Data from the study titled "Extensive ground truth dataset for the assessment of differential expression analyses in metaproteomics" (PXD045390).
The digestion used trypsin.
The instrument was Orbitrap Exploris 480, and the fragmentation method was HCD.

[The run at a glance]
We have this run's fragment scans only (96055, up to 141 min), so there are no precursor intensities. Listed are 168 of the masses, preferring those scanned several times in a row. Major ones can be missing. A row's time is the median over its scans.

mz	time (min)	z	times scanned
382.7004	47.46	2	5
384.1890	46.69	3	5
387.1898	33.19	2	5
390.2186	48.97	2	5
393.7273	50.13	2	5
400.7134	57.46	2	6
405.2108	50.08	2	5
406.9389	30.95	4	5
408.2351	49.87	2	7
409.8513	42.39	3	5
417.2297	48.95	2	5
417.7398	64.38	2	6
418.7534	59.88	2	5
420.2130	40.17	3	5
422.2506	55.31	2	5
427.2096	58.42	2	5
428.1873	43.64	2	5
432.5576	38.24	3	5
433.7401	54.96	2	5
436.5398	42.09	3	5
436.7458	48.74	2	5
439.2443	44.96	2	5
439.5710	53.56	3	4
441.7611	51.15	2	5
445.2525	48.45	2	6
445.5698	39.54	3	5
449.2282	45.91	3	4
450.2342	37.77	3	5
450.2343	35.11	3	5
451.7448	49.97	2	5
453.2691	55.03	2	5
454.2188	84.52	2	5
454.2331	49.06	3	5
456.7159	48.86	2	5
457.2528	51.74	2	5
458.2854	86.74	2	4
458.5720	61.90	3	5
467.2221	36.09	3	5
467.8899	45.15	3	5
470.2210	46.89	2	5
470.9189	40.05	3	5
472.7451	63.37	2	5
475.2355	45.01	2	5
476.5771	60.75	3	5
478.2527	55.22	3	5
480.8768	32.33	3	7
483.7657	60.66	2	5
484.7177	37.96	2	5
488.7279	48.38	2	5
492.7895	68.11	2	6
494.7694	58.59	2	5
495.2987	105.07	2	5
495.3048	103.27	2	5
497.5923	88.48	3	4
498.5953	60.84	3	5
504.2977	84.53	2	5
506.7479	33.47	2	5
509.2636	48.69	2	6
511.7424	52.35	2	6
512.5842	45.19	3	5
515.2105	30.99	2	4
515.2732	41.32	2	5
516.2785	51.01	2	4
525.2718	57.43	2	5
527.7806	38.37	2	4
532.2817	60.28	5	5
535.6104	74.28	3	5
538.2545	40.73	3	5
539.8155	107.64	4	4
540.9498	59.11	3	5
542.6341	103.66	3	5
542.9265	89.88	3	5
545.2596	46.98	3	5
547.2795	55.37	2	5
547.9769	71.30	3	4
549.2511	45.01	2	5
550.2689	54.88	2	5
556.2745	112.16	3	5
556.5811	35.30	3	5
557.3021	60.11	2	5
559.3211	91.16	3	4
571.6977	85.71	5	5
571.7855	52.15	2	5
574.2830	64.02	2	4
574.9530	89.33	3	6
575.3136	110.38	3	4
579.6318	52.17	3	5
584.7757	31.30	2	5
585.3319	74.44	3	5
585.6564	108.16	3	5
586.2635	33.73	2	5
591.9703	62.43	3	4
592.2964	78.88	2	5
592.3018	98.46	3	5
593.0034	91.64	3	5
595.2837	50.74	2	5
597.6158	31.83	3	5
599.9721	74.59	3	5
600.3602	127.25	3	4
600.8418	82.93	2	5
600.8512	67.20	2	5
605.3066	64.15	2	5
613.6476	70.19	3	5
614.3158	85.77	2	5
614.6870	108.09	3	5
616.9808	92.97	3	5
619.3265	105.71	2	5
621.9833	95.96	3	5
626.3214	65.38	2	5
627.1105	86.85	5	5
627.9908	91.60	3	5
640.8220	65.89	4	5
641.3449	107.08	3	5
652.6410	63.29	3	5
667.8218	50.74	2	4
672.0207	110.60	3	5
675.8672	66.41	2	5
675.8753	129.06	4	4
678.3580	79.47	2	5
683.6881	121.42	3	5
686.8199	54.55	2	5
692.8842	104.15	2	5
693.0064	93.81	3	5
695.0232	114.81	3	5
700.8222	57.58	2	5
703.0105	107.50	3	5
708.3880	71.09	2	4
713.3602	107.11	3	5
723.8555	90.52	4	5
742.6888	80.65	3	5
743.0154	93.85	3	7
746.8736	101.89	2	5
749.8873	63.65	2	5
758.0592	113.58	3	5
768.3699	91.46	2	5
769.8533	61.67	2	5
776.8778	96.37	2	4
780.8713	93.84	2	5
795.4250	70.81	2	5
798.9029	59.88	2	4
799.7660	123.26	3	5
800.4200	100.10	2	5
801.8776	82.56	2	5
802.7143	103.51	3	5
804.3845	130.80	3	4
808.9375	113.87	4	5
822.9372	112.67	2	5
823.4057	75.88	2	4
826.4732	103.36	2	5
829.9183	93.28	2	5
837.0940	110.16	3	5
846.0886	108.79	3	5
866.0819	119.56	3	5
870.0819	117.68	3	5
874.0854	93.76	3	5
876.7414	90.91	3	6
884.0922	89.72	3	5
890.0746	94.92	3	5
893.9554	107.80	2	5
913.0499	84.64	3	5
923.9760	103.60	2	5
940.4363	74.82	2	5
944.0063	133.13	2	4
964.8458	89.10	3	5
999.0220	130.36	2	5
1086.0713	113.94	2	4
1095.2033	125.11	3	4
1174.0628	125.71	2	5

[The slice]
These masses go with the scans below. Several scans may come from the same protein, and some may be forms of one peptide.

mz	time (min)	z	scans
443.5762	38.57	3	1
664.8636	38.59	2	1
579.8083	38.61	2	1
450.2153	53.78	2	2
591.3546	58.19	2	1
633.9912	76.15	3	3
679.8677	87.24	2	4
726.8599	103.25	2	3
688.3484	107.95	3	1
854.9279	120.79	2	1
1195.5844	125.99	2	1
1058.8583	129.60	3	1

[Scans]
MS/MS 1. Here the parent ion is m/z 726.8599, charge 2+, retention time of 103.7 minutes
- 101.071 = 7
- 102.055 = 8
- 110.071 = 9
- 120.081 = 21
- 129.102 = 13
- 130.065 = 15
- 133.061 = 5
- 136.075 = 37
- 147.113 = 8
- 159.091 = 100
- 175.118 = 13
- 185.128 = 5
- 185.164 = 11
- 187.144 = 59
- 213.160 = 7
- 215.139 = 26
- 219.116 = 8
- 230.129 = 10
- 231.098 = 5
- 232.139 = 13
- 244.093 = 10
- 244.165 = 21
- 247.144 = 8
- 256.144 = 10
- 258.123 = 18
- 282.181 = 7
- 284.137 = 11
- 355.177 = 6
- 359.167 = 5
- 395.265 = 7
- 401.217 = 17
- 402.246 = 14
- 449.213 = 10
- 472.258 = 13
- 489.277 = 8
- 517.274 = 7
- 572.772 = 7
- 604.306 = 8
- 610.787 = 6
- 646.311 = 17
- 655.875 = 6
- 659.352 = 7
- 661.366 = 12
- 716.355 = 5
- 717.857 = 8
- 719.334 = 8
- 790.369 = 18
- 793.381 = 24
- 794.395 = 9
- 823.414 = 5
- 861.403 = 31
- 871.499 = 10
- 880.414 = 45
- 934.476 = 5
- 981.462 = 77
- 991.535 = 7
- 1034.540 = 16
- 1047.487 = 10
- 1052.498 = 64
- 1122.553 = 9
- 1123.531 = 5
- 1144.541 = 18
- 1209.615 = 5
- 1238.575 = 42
ID: TLWATSFEDAVGR
Posterior probability: 0.99
Annotation:
- 102.055: immonium E
- 120.081: immonium F
- 159.091: immonium W
- 175.118: y1
- 187.144: a2
- 215.139: b2
- 230.129: internal-WA-CO
- 232.139: y2
- 258.123: internal-WA
- 359.167: internal-WAT
- 401.217: b3
- 402.246: y4
- 472.258: b4
- 517.274: y5
- 610.787: y11-H2O(2+)
- 646.311: y6
- 717.857: precursor-H2O(2+)
- 793.381: y7
- 880.414: y8
- 981.462: y9
- 1052.498: y10
- 1238.575: y11
Probable second peptide in the scan: LVPHDVPIYPWAADDSLNR, 3+, precursor 726.71. Ions: b2 213.160, y4 489.277, y5 604.306, b6 661.366, y6 719.334, y7 790.369, y8 861.403, b8 871.499, y9 1047.487, y10 1144.541

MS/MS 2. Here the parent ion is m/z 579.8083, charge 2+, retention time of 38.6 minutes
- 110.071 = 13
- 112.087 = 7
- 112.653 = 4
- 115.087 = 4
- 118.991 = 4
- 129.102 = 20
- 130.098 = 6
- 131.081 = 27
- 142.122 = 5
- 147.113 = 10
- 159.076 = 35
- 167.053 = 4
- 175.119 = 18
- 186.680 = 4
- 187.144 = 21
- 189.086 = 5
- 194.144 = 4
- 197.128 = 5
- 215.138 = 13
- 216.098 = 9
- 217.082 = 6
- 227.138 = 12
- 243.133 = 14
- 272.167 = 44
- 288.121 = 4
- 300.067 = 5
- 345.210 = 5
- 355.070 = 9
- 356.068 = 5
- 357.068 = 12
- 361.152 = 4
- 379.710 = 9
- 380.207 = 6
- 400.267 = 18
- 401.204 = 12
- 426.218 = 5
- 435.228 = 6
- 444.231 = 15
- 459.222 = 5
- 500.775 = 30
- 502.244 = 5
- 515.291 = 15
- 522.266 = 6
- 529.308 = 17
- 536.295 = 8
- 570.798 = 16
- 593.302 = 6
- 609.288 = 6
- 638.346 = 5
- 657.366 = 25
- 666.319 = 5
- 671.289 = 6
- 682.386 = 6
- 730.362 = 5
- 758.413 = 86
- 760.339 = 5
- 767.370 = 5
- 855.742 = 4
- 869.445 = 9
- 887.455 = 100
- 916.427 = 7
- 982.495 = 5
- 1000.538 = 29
ID: SAIETQEKPR
Posterior probability: 0.99
Annotation:
- 112.087: immonium R-NH3
- 131.081: a2
- 159.076: b2
- 175.119: y1
- 215.138: internal-IE-CO
- 243.133: internal-IE
- 272.167: y2
- 379.710: y6(2+)
- 400.267: y3
- 401.204: b4
- 435.228: b8-H2O(2+)
- 444.231: b8(2+)
- 500.775: y8(2+)
- 502.244: b5
- 529.308: y4
- 536.295: y9(2+)
- 570.798: precursor-H2O(2+)
- 657.366: y5
- 758.413: y6
- 869.445: b8-H2O
- 887.455: b8
- 1000.538: y8

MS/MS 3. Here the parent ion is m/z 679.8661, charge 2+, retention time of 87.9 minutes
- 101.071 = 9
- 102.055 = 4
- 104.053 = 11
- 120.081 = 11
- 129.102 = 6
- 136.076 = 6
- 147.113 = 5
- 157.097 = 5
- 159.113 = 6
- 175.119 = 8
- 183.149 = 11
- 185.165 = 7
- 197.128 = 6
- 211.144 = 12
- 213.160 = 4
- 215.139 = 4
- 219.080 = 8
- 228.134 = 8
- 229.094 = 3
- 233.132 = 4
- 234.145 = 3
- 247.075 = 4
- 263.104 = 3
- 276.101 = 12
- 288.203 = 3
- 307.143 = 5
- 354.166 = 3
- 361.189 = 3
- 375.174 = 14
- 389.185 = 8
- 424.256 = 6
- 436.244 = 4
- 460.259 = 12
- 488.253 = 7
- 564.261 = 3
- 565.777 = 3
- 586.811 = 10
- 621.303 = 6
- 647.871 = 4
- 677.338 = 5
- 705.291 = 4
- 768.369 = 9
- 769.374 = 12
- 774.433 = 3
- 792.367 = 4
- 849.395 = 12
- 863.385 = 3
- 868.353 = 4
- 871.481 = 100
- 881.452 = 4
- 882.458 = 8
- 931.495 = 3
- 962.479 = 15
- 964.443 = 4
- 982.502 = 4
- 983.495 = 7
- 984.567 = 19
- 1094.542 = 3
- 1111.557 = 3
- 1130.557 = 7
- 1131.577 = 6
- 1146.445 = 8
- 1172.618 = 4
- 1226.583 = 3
ID: VGAM[Oxidation]LPC[Carbamidomethyl]NVILR
Posterior probability: 0.99
Annotation:
- 104.053: immonium M
- 129.102: a2
- 157.097: b2
- 175.119: y1
- 228.134: b3
- 276.101: internal-GAM[Oxidation]
- 288.203: y2
- 375.174: b4
- 389.185: internal-GAM[Oxidation]L
- 424.256: b5-CH4SO
- 436.244: y7(2+)
- 460.259: a5
- 488.253: b5
- 647.871: precursor-CH4SO(2+)
- 774.433: y6
- 871.481: y7
- 984.567: y8
Probable second peptide in the scan: MDQTLFSNLC[Carbamidomethyl]K, 2+, precursor 678.82. Ions: y1 147.113, b2 247.075, y2 307.143, y5 621.303, y6 768.369, y7 881.452, y8 982.502

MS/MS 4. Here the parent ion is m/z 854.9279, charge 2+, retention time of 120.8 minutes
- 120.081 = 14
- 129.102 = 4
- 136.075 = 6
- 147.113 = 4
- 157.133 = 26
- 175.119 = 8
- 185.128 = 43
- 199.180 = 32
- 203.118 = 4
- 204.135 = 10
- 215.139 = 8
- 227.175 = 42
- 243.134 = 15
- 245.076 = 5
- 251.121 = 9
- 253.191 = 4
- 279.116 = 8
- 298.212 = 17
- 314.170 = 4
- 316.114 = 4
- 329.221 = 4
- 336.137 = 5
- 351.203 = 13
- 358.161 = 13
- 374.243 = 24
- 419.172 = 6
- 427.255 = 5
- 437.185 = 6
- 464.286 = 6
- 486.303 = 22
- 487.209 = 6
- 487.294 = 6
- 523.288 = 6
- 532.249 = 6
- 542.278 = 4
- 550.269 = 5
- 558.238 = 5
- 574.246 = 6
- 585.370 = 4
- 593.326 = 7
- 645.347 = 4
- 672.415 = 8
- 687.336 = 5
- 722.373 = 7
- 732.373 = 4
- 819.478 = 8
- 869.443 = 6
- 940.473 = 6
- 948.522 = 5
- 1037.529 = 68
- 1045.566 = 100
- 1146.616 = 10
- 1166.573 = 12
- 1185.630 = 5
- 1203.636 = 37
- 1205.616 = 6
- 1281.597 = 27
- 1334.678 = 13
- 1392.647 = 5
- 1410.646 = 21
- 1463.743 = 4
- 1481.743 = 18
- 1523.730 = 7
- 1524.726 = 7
ID: EDLESAARSIAQFSGK
Posterior probability: 0.25
Annotation:
- 120.081: immonium F
- 129.102: y1-H2O
- 147.113: y1
- 204.135: y2
- 245.076: b2
- 358.161: b3
- 487.209: b4
- 574.246: b5
- 1205.616: y12-NH3
- 1334.678: y13-NH3

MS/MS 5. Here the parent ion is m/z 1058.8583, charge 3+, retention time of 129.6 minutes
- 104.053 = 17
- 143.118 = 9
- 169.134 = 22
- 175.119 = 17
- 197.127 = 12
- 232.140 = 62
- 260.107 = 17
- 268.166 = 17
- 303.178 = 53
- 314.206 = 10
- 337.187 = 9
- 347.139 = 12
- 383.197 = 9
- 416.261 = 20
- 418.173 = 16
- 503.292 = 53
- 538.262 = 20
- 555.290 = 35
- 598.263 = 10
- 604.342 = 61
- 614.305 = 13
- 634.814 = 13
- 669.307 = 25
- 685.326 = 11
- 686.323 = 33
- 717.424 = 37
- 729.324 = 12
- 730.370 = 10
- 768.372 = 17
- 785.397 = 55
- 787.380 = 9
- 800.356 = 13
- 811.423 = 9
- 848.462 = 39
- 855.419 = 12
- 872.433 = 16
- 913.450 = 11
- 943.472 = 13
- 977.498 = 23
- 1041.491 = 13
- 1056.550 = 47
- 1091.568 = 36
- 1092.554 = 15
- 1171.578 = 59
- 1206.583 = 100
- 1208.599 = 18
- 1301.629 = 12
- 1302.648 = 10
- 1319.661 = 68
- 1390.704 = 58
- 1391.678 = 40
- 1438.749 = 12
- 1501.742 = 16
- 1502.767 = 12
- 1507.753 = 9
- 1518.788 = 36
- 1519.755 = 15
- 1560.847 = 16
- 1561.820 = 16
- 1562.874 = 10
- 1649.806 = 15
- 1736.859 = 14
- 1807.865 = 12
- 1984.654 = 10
ID: AVGGGNVMVSAIDPVASMQAIDNEMLTSLAGR
Posterior probability: 0.99
Annotation:
- 104.053: immonium M
- 143.118: a2
- 169.134: internal-PV-CO
- 175.119: y1
- 197.127: internal-PV
- 232.140: y2
- 260.107: internal-MQ
- 268.166: internal-PVA
- 303.178: y3
- 347.139: internal-SMQ
- 416.261: y4
- 418.173: internal-ASMQ
- 503.292: y5
- 538.262: b7-NH3
- 555.290: b7
- 604.342: y6
- 669.307: b8-NH3
- 686.323: b8
- 717.424: y7
- 768.372: b9-NH3
- 785.397: b9
- 848.462: y8
- 855.419: b10-NH3
- 872.433: b10
- 943.472: b11
- 977.498: y9
- 1056.550: b12
- 1091.568: y10
- 1171.578: b13
- 1206.583: y11
- 1301.629: y12-H2O
- 1302.648: y12-NH3
- 1319.661: y12
- 1390.704: y13
- 1438.749: b16
- 1501.742: y14-NH3
- 1507.753: b17-H2O
- 1518.788: y14
- 1649.806: y15
- 1736.859: y16
- 1807.865: y17

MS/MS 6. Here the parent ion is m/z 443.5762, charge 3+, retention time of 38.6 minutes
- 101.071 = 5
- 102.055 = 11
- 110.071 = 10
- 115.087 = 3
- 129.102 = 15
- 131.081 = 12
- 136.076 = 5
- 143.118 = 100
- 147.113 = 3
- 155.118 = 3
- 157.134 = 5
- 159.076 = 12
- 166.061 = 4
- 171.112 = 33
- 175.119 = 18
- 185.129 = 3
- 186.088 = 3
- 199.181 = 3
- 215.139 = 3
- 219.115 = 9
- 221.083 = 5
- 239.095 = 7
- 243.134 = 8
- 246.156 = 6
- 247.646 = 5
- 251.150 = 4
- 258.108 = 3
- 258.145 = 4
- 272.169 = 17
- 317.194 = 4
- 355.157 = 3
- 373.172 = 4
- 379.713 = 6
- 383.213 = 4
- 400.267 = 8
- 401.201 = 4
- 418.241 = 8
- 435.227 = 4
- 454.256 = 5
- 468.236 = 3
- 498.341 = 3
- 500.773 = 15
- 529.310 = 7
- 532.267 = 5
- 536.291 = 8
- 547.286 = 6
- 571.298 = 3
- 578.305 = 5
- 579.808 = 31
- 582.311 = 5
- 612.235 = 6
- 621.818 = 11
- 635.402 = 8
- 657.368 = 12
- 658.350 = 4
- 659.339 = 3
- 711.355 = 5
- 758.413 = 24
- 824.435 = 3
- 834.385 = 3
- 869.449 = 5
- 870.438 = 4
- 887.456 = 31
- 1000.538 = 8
Against scan 2, the neutral mass is about 170.10 Da heavier. Recurring here: that scan's y3, y4, y5, y6, y6(2+), y8, y8(2+) and y9(2+). Moved by the same mass: that scan's b4 to 571.298 (b6 here).
ID: AVSAIETQEKPR
Posterior probability: 0.99
Annotation:
- 101.071: immonium Q
- 102.055: immonium E
- 131.081: internal-SA-CO
- 143.118: a2
- 157.134: internal-AI-CO
- 159.076: internal-SA
- 171.112: b2
- 175.119: y1
- 185.129: internal-AI
- 215.139: internal-IE-CO
- 243.134: internal-IE
- 258.108: internal-QE
- 258.145: b3
- 272.169: y2
- 379.713: y6(2+)
- 400.267: y3
- 401.201: internal-SAIE
- 435.227: y7-H2O(2+)
- 500.773: y8(2+)
- 529.310: y4
- 536.291: y9(2+)
- 571.298: b6
- 579.808: y10(2+)
- 657.368: y5
- 758.413: y6
- 869.449: y7-H2O
- 870.438: y7-NH3
- 887.456: y7
- 1000.538: y8
Probable second peptide in the scan: M[Oxidation]VEQLEQAHAR, 3+, precursor 443.22. Ions: y2 246.156, y3 383.213, y5 582.311, y6 711.355, y7 824.435

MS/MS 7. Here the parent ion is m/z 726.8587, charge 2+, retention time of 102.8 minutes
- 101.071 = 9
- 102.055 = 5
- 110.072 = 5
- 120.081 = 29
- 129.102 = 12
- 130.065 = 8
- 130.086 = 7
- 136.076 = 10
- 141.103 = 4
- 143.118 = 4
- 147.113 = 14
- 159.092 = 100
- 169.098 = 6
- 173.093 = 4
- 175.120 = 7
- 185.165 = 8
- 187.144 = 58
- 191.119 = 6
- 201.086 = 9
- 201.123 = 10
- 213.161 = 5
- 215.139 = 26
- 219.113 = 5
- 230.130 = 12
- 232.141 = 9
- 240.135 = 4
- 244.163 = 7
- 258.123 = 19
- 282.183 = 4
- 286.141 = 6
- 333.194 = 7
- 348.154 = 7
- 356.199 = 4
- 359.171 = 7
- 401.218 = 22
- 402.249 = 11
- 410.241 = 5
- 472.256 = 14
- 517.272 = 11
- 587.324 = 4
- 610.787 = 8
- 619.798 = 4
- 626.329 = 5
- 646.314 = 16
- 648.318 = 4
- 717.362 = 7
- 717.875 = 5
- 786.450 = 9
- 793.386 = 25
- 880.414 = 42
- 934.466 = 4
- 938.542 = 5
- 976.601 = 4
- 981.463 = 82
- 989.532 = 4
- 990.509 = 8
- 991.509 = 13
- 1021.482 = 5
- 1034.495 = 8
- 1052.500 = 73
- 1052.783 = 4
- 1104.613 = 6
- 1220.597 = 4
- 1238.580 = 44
Same precursor as scan 1. The peaks in common include scan 1's y4, y5, y6, y7, y8, y9, y10 and y11.
ID: TLWATSFEDAVGR
Posterior probability: 0.99
Annotation:
- 102.055: immonium E
- 120.081: immonium F
- 159.092: immonium W
- 173.093: internal-AT
- 175.120: y1
- 187.144: a2
- 215.139: b2
- 230.130: internal-WA-CO
- 232.141: y2
- 258.123: internal-WA
- 286.141: internal-DAV
- 359.171: internal-WAT
- 401.218: b3
- 402.249: y4
- 472.256: b4
- 517.272: y5
- 610.787: y11-H2O(2+)
- 619.798: y11(2+)
- 646.314: y6
- 793.386: y7
- 880.414: y8
- 981.463: y9
- 1034.495: y10-H2O
- 1052.500: y10
- 1238.580: y11

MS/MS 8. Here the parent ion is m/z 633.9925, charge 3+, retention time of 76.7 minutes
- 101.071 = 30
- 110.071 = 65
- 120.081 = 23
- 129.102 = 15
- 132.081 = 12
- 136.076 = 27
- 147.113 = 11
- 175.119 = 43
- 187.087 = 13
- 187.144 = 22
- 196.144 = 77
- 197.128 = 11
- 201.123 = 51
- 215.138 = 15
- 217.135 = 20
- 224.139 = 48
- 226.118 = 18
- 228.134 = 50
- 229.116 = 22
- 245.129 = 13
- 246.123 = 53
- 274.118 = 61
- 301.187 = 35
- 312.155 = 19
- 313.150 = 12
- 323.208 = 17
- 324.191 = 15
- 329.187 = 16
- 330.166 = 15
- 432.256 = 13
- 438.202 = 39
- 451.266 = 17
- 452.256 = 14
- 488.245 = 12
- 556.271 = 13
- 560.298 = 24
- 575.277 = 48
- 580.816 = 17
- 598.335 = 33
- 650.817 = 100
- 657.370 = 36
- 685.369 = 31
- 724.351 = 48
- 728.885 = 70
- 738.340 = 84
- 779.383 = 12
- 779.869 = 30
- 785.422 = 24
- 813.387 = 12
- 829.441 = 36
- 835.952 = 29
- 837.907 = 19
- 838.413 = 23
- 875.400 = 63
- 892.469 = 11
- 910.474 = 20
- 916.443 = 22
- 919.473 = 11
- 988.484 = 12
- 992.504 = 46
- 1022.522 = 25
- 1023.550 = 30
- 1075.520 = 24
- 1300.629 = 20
ID: KLLDEDAMPASAPGAGLSR isolated at M+1
Posterior probability: 0.60
Annotation:
- 175.119: y1
- 329.187: y7(2+)
- 432.256: y4
- 650.817: y14(2+)
- 657.370: y7
- 916.443: b8
- 1300.629: y14

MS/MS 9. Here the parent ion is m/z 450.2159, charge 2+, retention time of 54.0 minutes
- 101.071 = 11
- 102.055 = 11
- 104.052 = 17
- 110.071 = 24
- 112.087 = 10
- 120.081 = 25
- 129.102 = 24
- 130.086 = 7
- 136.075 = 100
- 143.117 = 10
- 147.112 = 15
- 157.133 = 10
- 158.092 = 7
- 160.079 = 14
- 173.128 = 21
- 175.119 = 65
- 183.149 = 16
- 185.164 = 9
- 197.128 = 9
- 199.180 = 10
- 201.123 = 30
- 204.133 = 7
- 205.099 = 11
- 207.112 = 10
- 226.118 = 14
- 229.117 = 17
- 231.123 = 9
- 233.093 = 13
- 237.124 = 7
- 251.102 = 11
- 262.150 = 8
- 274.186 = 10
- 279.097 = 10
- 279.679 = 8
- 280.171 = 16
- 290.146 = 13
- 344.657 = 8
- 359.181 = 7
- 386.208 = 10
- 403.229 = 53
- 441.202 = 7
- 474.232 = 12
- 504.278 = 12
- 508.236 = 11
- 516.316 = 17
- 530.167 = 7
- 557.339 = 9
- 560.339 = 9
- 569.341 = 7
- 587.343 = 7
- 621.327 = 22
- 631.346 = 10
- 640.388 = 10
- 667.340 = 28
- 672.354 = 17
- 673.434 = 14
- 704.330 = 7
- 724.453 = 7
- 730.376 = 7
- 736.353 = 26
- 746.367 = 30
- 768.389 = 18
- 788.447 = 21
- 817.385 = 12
ID: MTYTLDR
Posterior probability: 0.98
Annotation:
- 104.052: immonium M
- 112.087: immonium R-NH3
- 136.075: immonium Y
- 158.092: y1-NH3
- 175.119: y1
- 205.099: a2
- 233.093: b2
- 290.146: y2
- 403.229: y3
- 504.278: y4
- 667.340: y5
- 768.389: y6

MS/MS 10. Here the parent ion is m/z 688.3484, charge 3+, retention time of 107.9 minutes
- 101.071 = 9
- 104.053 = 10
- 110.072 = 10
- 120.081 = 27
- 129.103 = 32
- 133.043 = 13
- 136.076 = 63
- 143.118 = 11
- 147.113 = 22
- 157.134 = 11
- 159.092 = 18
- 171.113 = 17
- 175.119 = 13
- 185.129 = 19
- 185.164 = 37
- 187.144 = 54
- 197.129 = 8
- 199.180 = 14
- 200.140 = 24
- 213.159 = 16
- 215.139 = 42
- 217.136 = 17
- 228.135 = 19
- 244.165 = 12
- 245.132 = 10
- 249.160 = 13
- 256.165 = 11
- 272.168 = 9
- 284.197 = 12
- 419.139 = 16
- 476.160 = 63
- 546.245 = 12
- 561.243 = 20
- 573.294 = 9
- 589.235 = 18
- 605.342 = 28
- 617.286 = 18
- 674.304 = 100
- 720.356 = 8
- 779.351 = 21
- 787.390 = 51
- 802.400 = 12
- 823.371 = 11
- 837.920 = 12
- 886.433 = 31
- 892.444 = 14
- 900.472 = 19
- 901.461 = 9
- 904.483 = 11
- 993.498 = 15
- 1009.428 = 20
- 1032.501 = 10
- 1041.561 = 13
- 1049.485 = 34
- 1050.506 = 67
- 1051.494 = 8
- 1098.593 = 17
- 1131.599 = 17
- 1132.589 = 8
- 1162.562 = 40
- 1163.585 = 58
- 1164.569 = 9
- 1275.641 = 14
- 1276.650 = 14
ID: KIDADIDDYLILGAC[Carbamidomethyl]NPR isolated at M+1
Posterior probability: 0.90
Annotation:
- 133.043: immonium C(cam)
- 136.076: immonium Y
- 175.119: y1
- 272.168: y2
- 284.197: internal-ILG
- 546.245: y4
- 617.286: y5
- 674.304: y6
- 787.390: y7
- 900.472: y8
- 1049.485: b9
- 1162.562: b10
- 1275.641: b11
- 1276.650: b11 M+1

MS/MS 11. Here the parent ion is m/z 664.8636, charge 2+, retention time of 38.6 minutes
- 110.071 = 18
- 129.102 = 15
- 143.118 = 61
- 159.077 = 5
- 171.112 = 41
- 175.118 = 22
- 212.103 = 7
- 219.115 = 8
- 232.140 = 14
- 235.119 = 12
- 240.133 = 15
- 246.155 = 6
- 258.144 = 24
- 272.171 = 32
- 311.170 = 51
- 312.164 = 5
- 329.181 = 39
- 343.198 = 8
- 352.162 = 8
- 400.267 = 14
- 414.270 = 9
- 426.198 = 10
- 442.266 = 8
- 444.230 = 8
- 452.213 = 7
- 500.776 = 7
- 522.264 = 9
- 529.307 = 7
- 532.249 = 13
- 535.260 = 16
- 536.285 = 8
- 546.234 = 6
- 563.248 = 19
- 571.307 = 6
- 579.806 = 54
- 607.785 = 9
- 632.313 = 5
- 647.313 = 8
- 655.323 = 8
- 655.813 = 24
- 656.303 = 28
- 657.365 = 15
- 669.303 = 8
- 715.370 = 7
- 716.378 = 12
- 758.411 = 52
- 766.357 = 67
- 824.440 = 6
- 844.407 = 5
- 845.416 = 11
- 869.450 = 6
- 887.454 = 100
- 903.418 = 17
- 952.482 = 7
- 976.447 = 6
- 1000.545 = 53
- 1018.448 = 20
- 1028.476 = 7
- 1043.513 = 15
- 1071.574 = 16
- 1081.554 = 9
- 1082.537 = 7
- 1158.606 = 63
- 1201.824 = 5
Same neutral mass as scan 6, at another charge and at about the same time. The peaks in common include that scan's y3, y4, y5, y6, y7, y8, y8(2+) and y10(2+).
ID: AVSAIETQEKPR
Posterior probability: 0.99
Annotation:
- 143.118: a2
- 159.077: internal-SA
- 171.112: b2
- 175.118: y1
- 240.133: b3-H2O
- 258.144: b3
- 272.171: y2
- 311.170: b4-H2O
- 329.181: b4
- 400.267: y3
- 414.270: a5
- 442.266: b5
- 444.230: y7(2+)
- 500.776: y8(2+)
- 529.307: y4
- 571.307: b6
- 579.806: y10(2+)
- 657.365: y5
- 758.411: y6
- 869.450: y7-H2O
- 887.454: y7
- 1000.545: y8
- 1071.574: y9
- 1158.606: y10

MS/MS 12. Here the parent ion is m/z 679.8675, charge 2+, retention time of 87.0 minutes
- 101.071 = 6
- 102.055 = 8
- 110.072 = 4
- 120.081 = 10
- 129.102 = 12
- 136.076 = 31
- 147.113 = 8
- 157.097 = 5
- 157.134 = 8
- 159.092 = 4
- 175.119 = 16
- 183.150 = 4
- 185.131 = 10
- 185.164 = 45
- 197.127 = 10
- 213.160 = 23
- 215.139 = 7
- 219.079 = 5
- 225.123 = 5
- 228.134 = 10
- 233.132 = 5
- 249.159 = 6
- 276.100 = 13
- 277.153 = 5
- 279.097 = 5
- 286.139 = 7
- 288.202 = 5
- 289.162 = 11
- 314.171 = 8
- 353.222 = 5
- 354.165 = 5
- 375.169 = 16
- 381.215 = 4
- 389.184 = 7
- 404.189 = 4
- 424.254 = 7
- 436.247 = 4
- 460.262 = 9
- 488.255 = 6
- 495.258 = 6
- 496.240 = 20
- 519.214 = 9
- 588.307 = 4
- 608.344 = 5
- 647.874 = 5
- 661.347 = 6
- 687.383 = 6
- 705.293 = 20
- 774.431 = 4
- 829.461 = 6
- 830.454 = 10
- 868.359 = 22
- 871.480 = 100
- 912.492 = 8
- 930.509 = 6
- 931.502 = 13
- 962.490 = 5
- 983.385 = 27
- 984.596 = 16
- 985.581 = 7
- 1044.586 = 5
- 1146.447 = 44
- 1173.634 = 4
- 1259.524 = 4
Same precursor as scan 3. Shared peaks include scan 3's b3, b4, b5, y1, y2, y6, y7 and y7(2+).
ID: VGAM[Oxidation]LPC[Carbamidomethyl]NVILR
Posterior probability: 0.99
Annotation:
- 129.102: a2
- 157.097: b2
- 175.119: y1
- 228.134: b3
- 276.100: internal-GAM[Oxidation]
- 288.202: y2
- 375.169: b4
- 389.184: internal-GAM[Oxidation]L
- 424.254: b5-CH4SO
- 436.247: y7(2+)
- 460.262: a5
- 488.255: b5
- 774.431: y6
- 871.480: y7
Probable second peptide in the scan: VLYDYWDDNR, 2+, precursor 679.80. Ions: b2 213.160, y2 289.162, y3 404.189, y4 519.214, y5 705.293, y6 868.359, y7 983.385, y8 1146.447, y9 1259.524

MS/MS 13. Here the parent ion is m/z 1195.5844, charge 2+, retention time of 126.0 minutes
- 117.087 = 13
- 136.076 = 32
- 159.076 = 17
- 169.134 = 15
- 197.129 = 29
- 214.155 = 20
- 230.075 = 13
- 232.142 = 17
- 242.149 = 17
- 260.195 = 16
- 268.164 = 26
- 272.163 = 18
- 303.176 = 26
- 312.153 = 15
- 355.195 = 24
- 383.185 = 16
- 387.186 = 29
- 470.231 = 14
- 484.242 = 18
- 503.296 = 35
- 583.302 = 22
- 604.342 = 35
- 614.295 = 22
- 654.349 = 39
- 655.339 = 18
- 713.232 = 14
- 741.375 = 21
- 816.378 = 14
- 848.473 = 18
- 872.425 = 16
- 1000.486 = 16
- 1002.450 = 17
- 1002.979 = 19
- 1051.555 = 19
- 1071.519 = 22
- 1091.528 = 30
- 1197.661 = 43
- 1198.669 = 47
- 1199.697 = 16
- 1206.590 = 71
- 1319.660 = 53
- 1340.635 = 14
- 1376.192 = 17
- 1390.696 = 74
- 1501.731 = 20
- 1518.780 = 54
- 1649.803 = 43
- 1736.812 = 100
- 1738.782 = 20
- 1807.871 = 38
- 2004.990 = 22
Relative to scan 5, this peptide measures about 784.40 Da lighter. Recurring here: scan 5's y6, y8, y11, y12, y13, y14, y15 and y17. Moved by the same mass: that scan's b11 to 159.076 (b2 here), b13 to 387.186 (b4 here), b16 to 654.349 (b7 here).
ID: SAIDPVASMQAIDNEMLTSLAGR
Posterior probability: 0.99
Annotation:
- 159.076: b2
- 169.134: internal-PV-CO
- 197.129: internal-PV
- 232.142: y2
- 242.149: internal-LAG
- 268.164: internal-PVA
- 272.163: b3
- 303.176: y3
- 387.186: b4
- 484.242: b5
- 503.296: y5
- 583.302: b6
- 604.342: y6
- 614.295: internal-PVASMQ
- 654.349: b7
- 741.375: b8
- 848.473: y8
- 872.425: b9
- 1000.486: b10
- 1071.519: b11
- 1206.590: y11
- 1319.660: y12
- 1390.696: y13
- 1501.731: y14-NH3
- 1518.780: y14
- 1649.803: y15
- 1736.812: y16
- 1807.871: y17

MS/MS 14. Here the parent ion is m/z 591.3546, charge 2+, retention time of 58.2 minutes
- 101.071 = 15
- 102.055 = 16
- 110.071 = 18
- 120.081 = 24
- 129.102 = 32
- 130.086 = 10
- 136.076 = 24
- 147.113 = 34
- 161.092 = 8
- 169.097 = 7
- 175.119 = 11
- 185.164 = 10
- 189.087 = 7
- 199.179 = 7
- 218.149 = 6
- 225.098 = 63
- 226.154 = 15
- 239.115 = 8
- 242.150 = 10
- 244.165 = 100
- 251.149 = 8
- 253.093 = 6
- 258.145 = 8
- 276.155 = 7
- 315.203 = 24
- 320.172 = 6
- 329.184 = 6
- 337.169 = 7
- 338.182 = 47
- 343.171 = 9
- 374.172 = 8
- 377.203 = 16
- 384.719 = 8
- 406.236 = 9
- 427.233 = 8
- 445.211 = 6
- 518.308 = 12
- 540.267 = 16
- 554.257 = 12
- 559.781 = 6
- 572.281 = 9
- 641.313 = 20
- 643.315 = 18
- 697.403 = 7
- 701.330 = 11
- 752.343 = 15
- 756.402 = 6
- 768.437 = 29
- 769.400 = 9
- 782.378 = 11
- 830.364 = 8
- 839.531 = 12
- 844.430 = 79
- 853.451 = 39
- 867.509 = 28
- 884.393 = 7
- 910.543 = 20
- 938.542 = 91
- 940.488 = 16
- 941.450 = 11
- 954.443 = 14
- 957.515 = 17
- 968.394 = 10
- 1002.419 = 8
ID: RADQLLAVAPK
Posterior probability: 0.99
Annotation:
- 101.071: immonium Q
- 129.102: y1-H2O
- 130.086: y1-NH3
- 147.113: y1
- 226.154: y2-H2O
- 242.150: internal-AVA
- 244.165: y2
- 315.203: y3
- 343.171: b3
- 384.719: b7(2+)
- 518.308: b10(2+)
- 697.403: b6
- 768.437: b7
- 839.531: y8
- 867.509: b8
- 910.543: a9
- 938.542: b9
Probable second peptide in the scan: TSLHDFEGDQTYTEK, 3+, precursor 590.93. Ions: b2 189.087, y2 276.155, y3 377.203, y4 540.267, b5 554.257, y5 641.313, b6 701.330, b7 830.364, b9 1002.419

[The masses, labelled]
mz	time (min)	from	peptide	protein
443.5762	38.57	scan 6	AVSAIETQEKPR	ATP-binding component of ABC transporter protein (Q1M5Y5)
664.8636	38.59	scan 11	AVSAIETQEKPR	ATP-binding component of ABC transporter protein (Q1M5Y5)
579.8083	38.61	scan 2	SAIETQEKPR	ATP-binding component of ABC transporter protein (Q1M5Y5)
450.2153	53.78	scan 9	MTYTLDR	DUF302 domain-containing protein (Q1MH04)
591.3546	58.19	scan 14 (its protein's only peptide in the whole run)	RADQLLAVAPK	DUF1403 family protein (Q1M8B1) (rests on one peptide)
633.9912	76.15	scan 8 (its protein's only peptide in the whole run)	KLLDEDAMPASAPGAGLSR isolated at M+1 (uncertain)	DUF1403 family protein (Q1M8B1), if the peptide is right (rests on one peptide)
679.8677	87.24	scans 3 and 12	VGAM[Oxidation]LPC[Carbamidomethyl]NVILR	DUF302 domain-containing protein (Q1MH04)
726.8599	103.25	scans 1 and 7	TLWATSFEDAVGR	DUF302 domain-containing protein (Q1MH04)
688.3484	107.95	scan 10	KIDADIDDYLILGAC[Carbamidomethyl]NPR isolated at M+1	DUF302 domain-containing protein (Q1MH04)
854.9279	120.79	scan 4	EDLESAARSIAQFSGK (only a guess)	-
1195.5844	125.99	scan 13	SAIDPVASMQAIDNEMLTSLAGR	DUF302 domain-containing protein (Q1MH04)
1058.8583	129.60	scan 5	AVGGGNVMVSAIDPVASMQAIDNEMLTSLAGR	DUF302 domain-containing protein (Q1MH04)

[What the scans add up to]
- Scans 1, 3, 5, 7, 9, 10, 12 and 13: 6 peptides of DUF302 domain-containing protein (RL2271, Q1MH04, Rhizobium johnstonii). These scans cover residues 22-41, 66-83 and 95-138 of its 150 residues.
- Scans 2, 6 and 11: 2 peptides of ATP-binding component of ABC transporter protein (pRL110401, Q1M5Y5, Rhizobium johnstonii). These scans cover residues 2-13 of its 260 residues.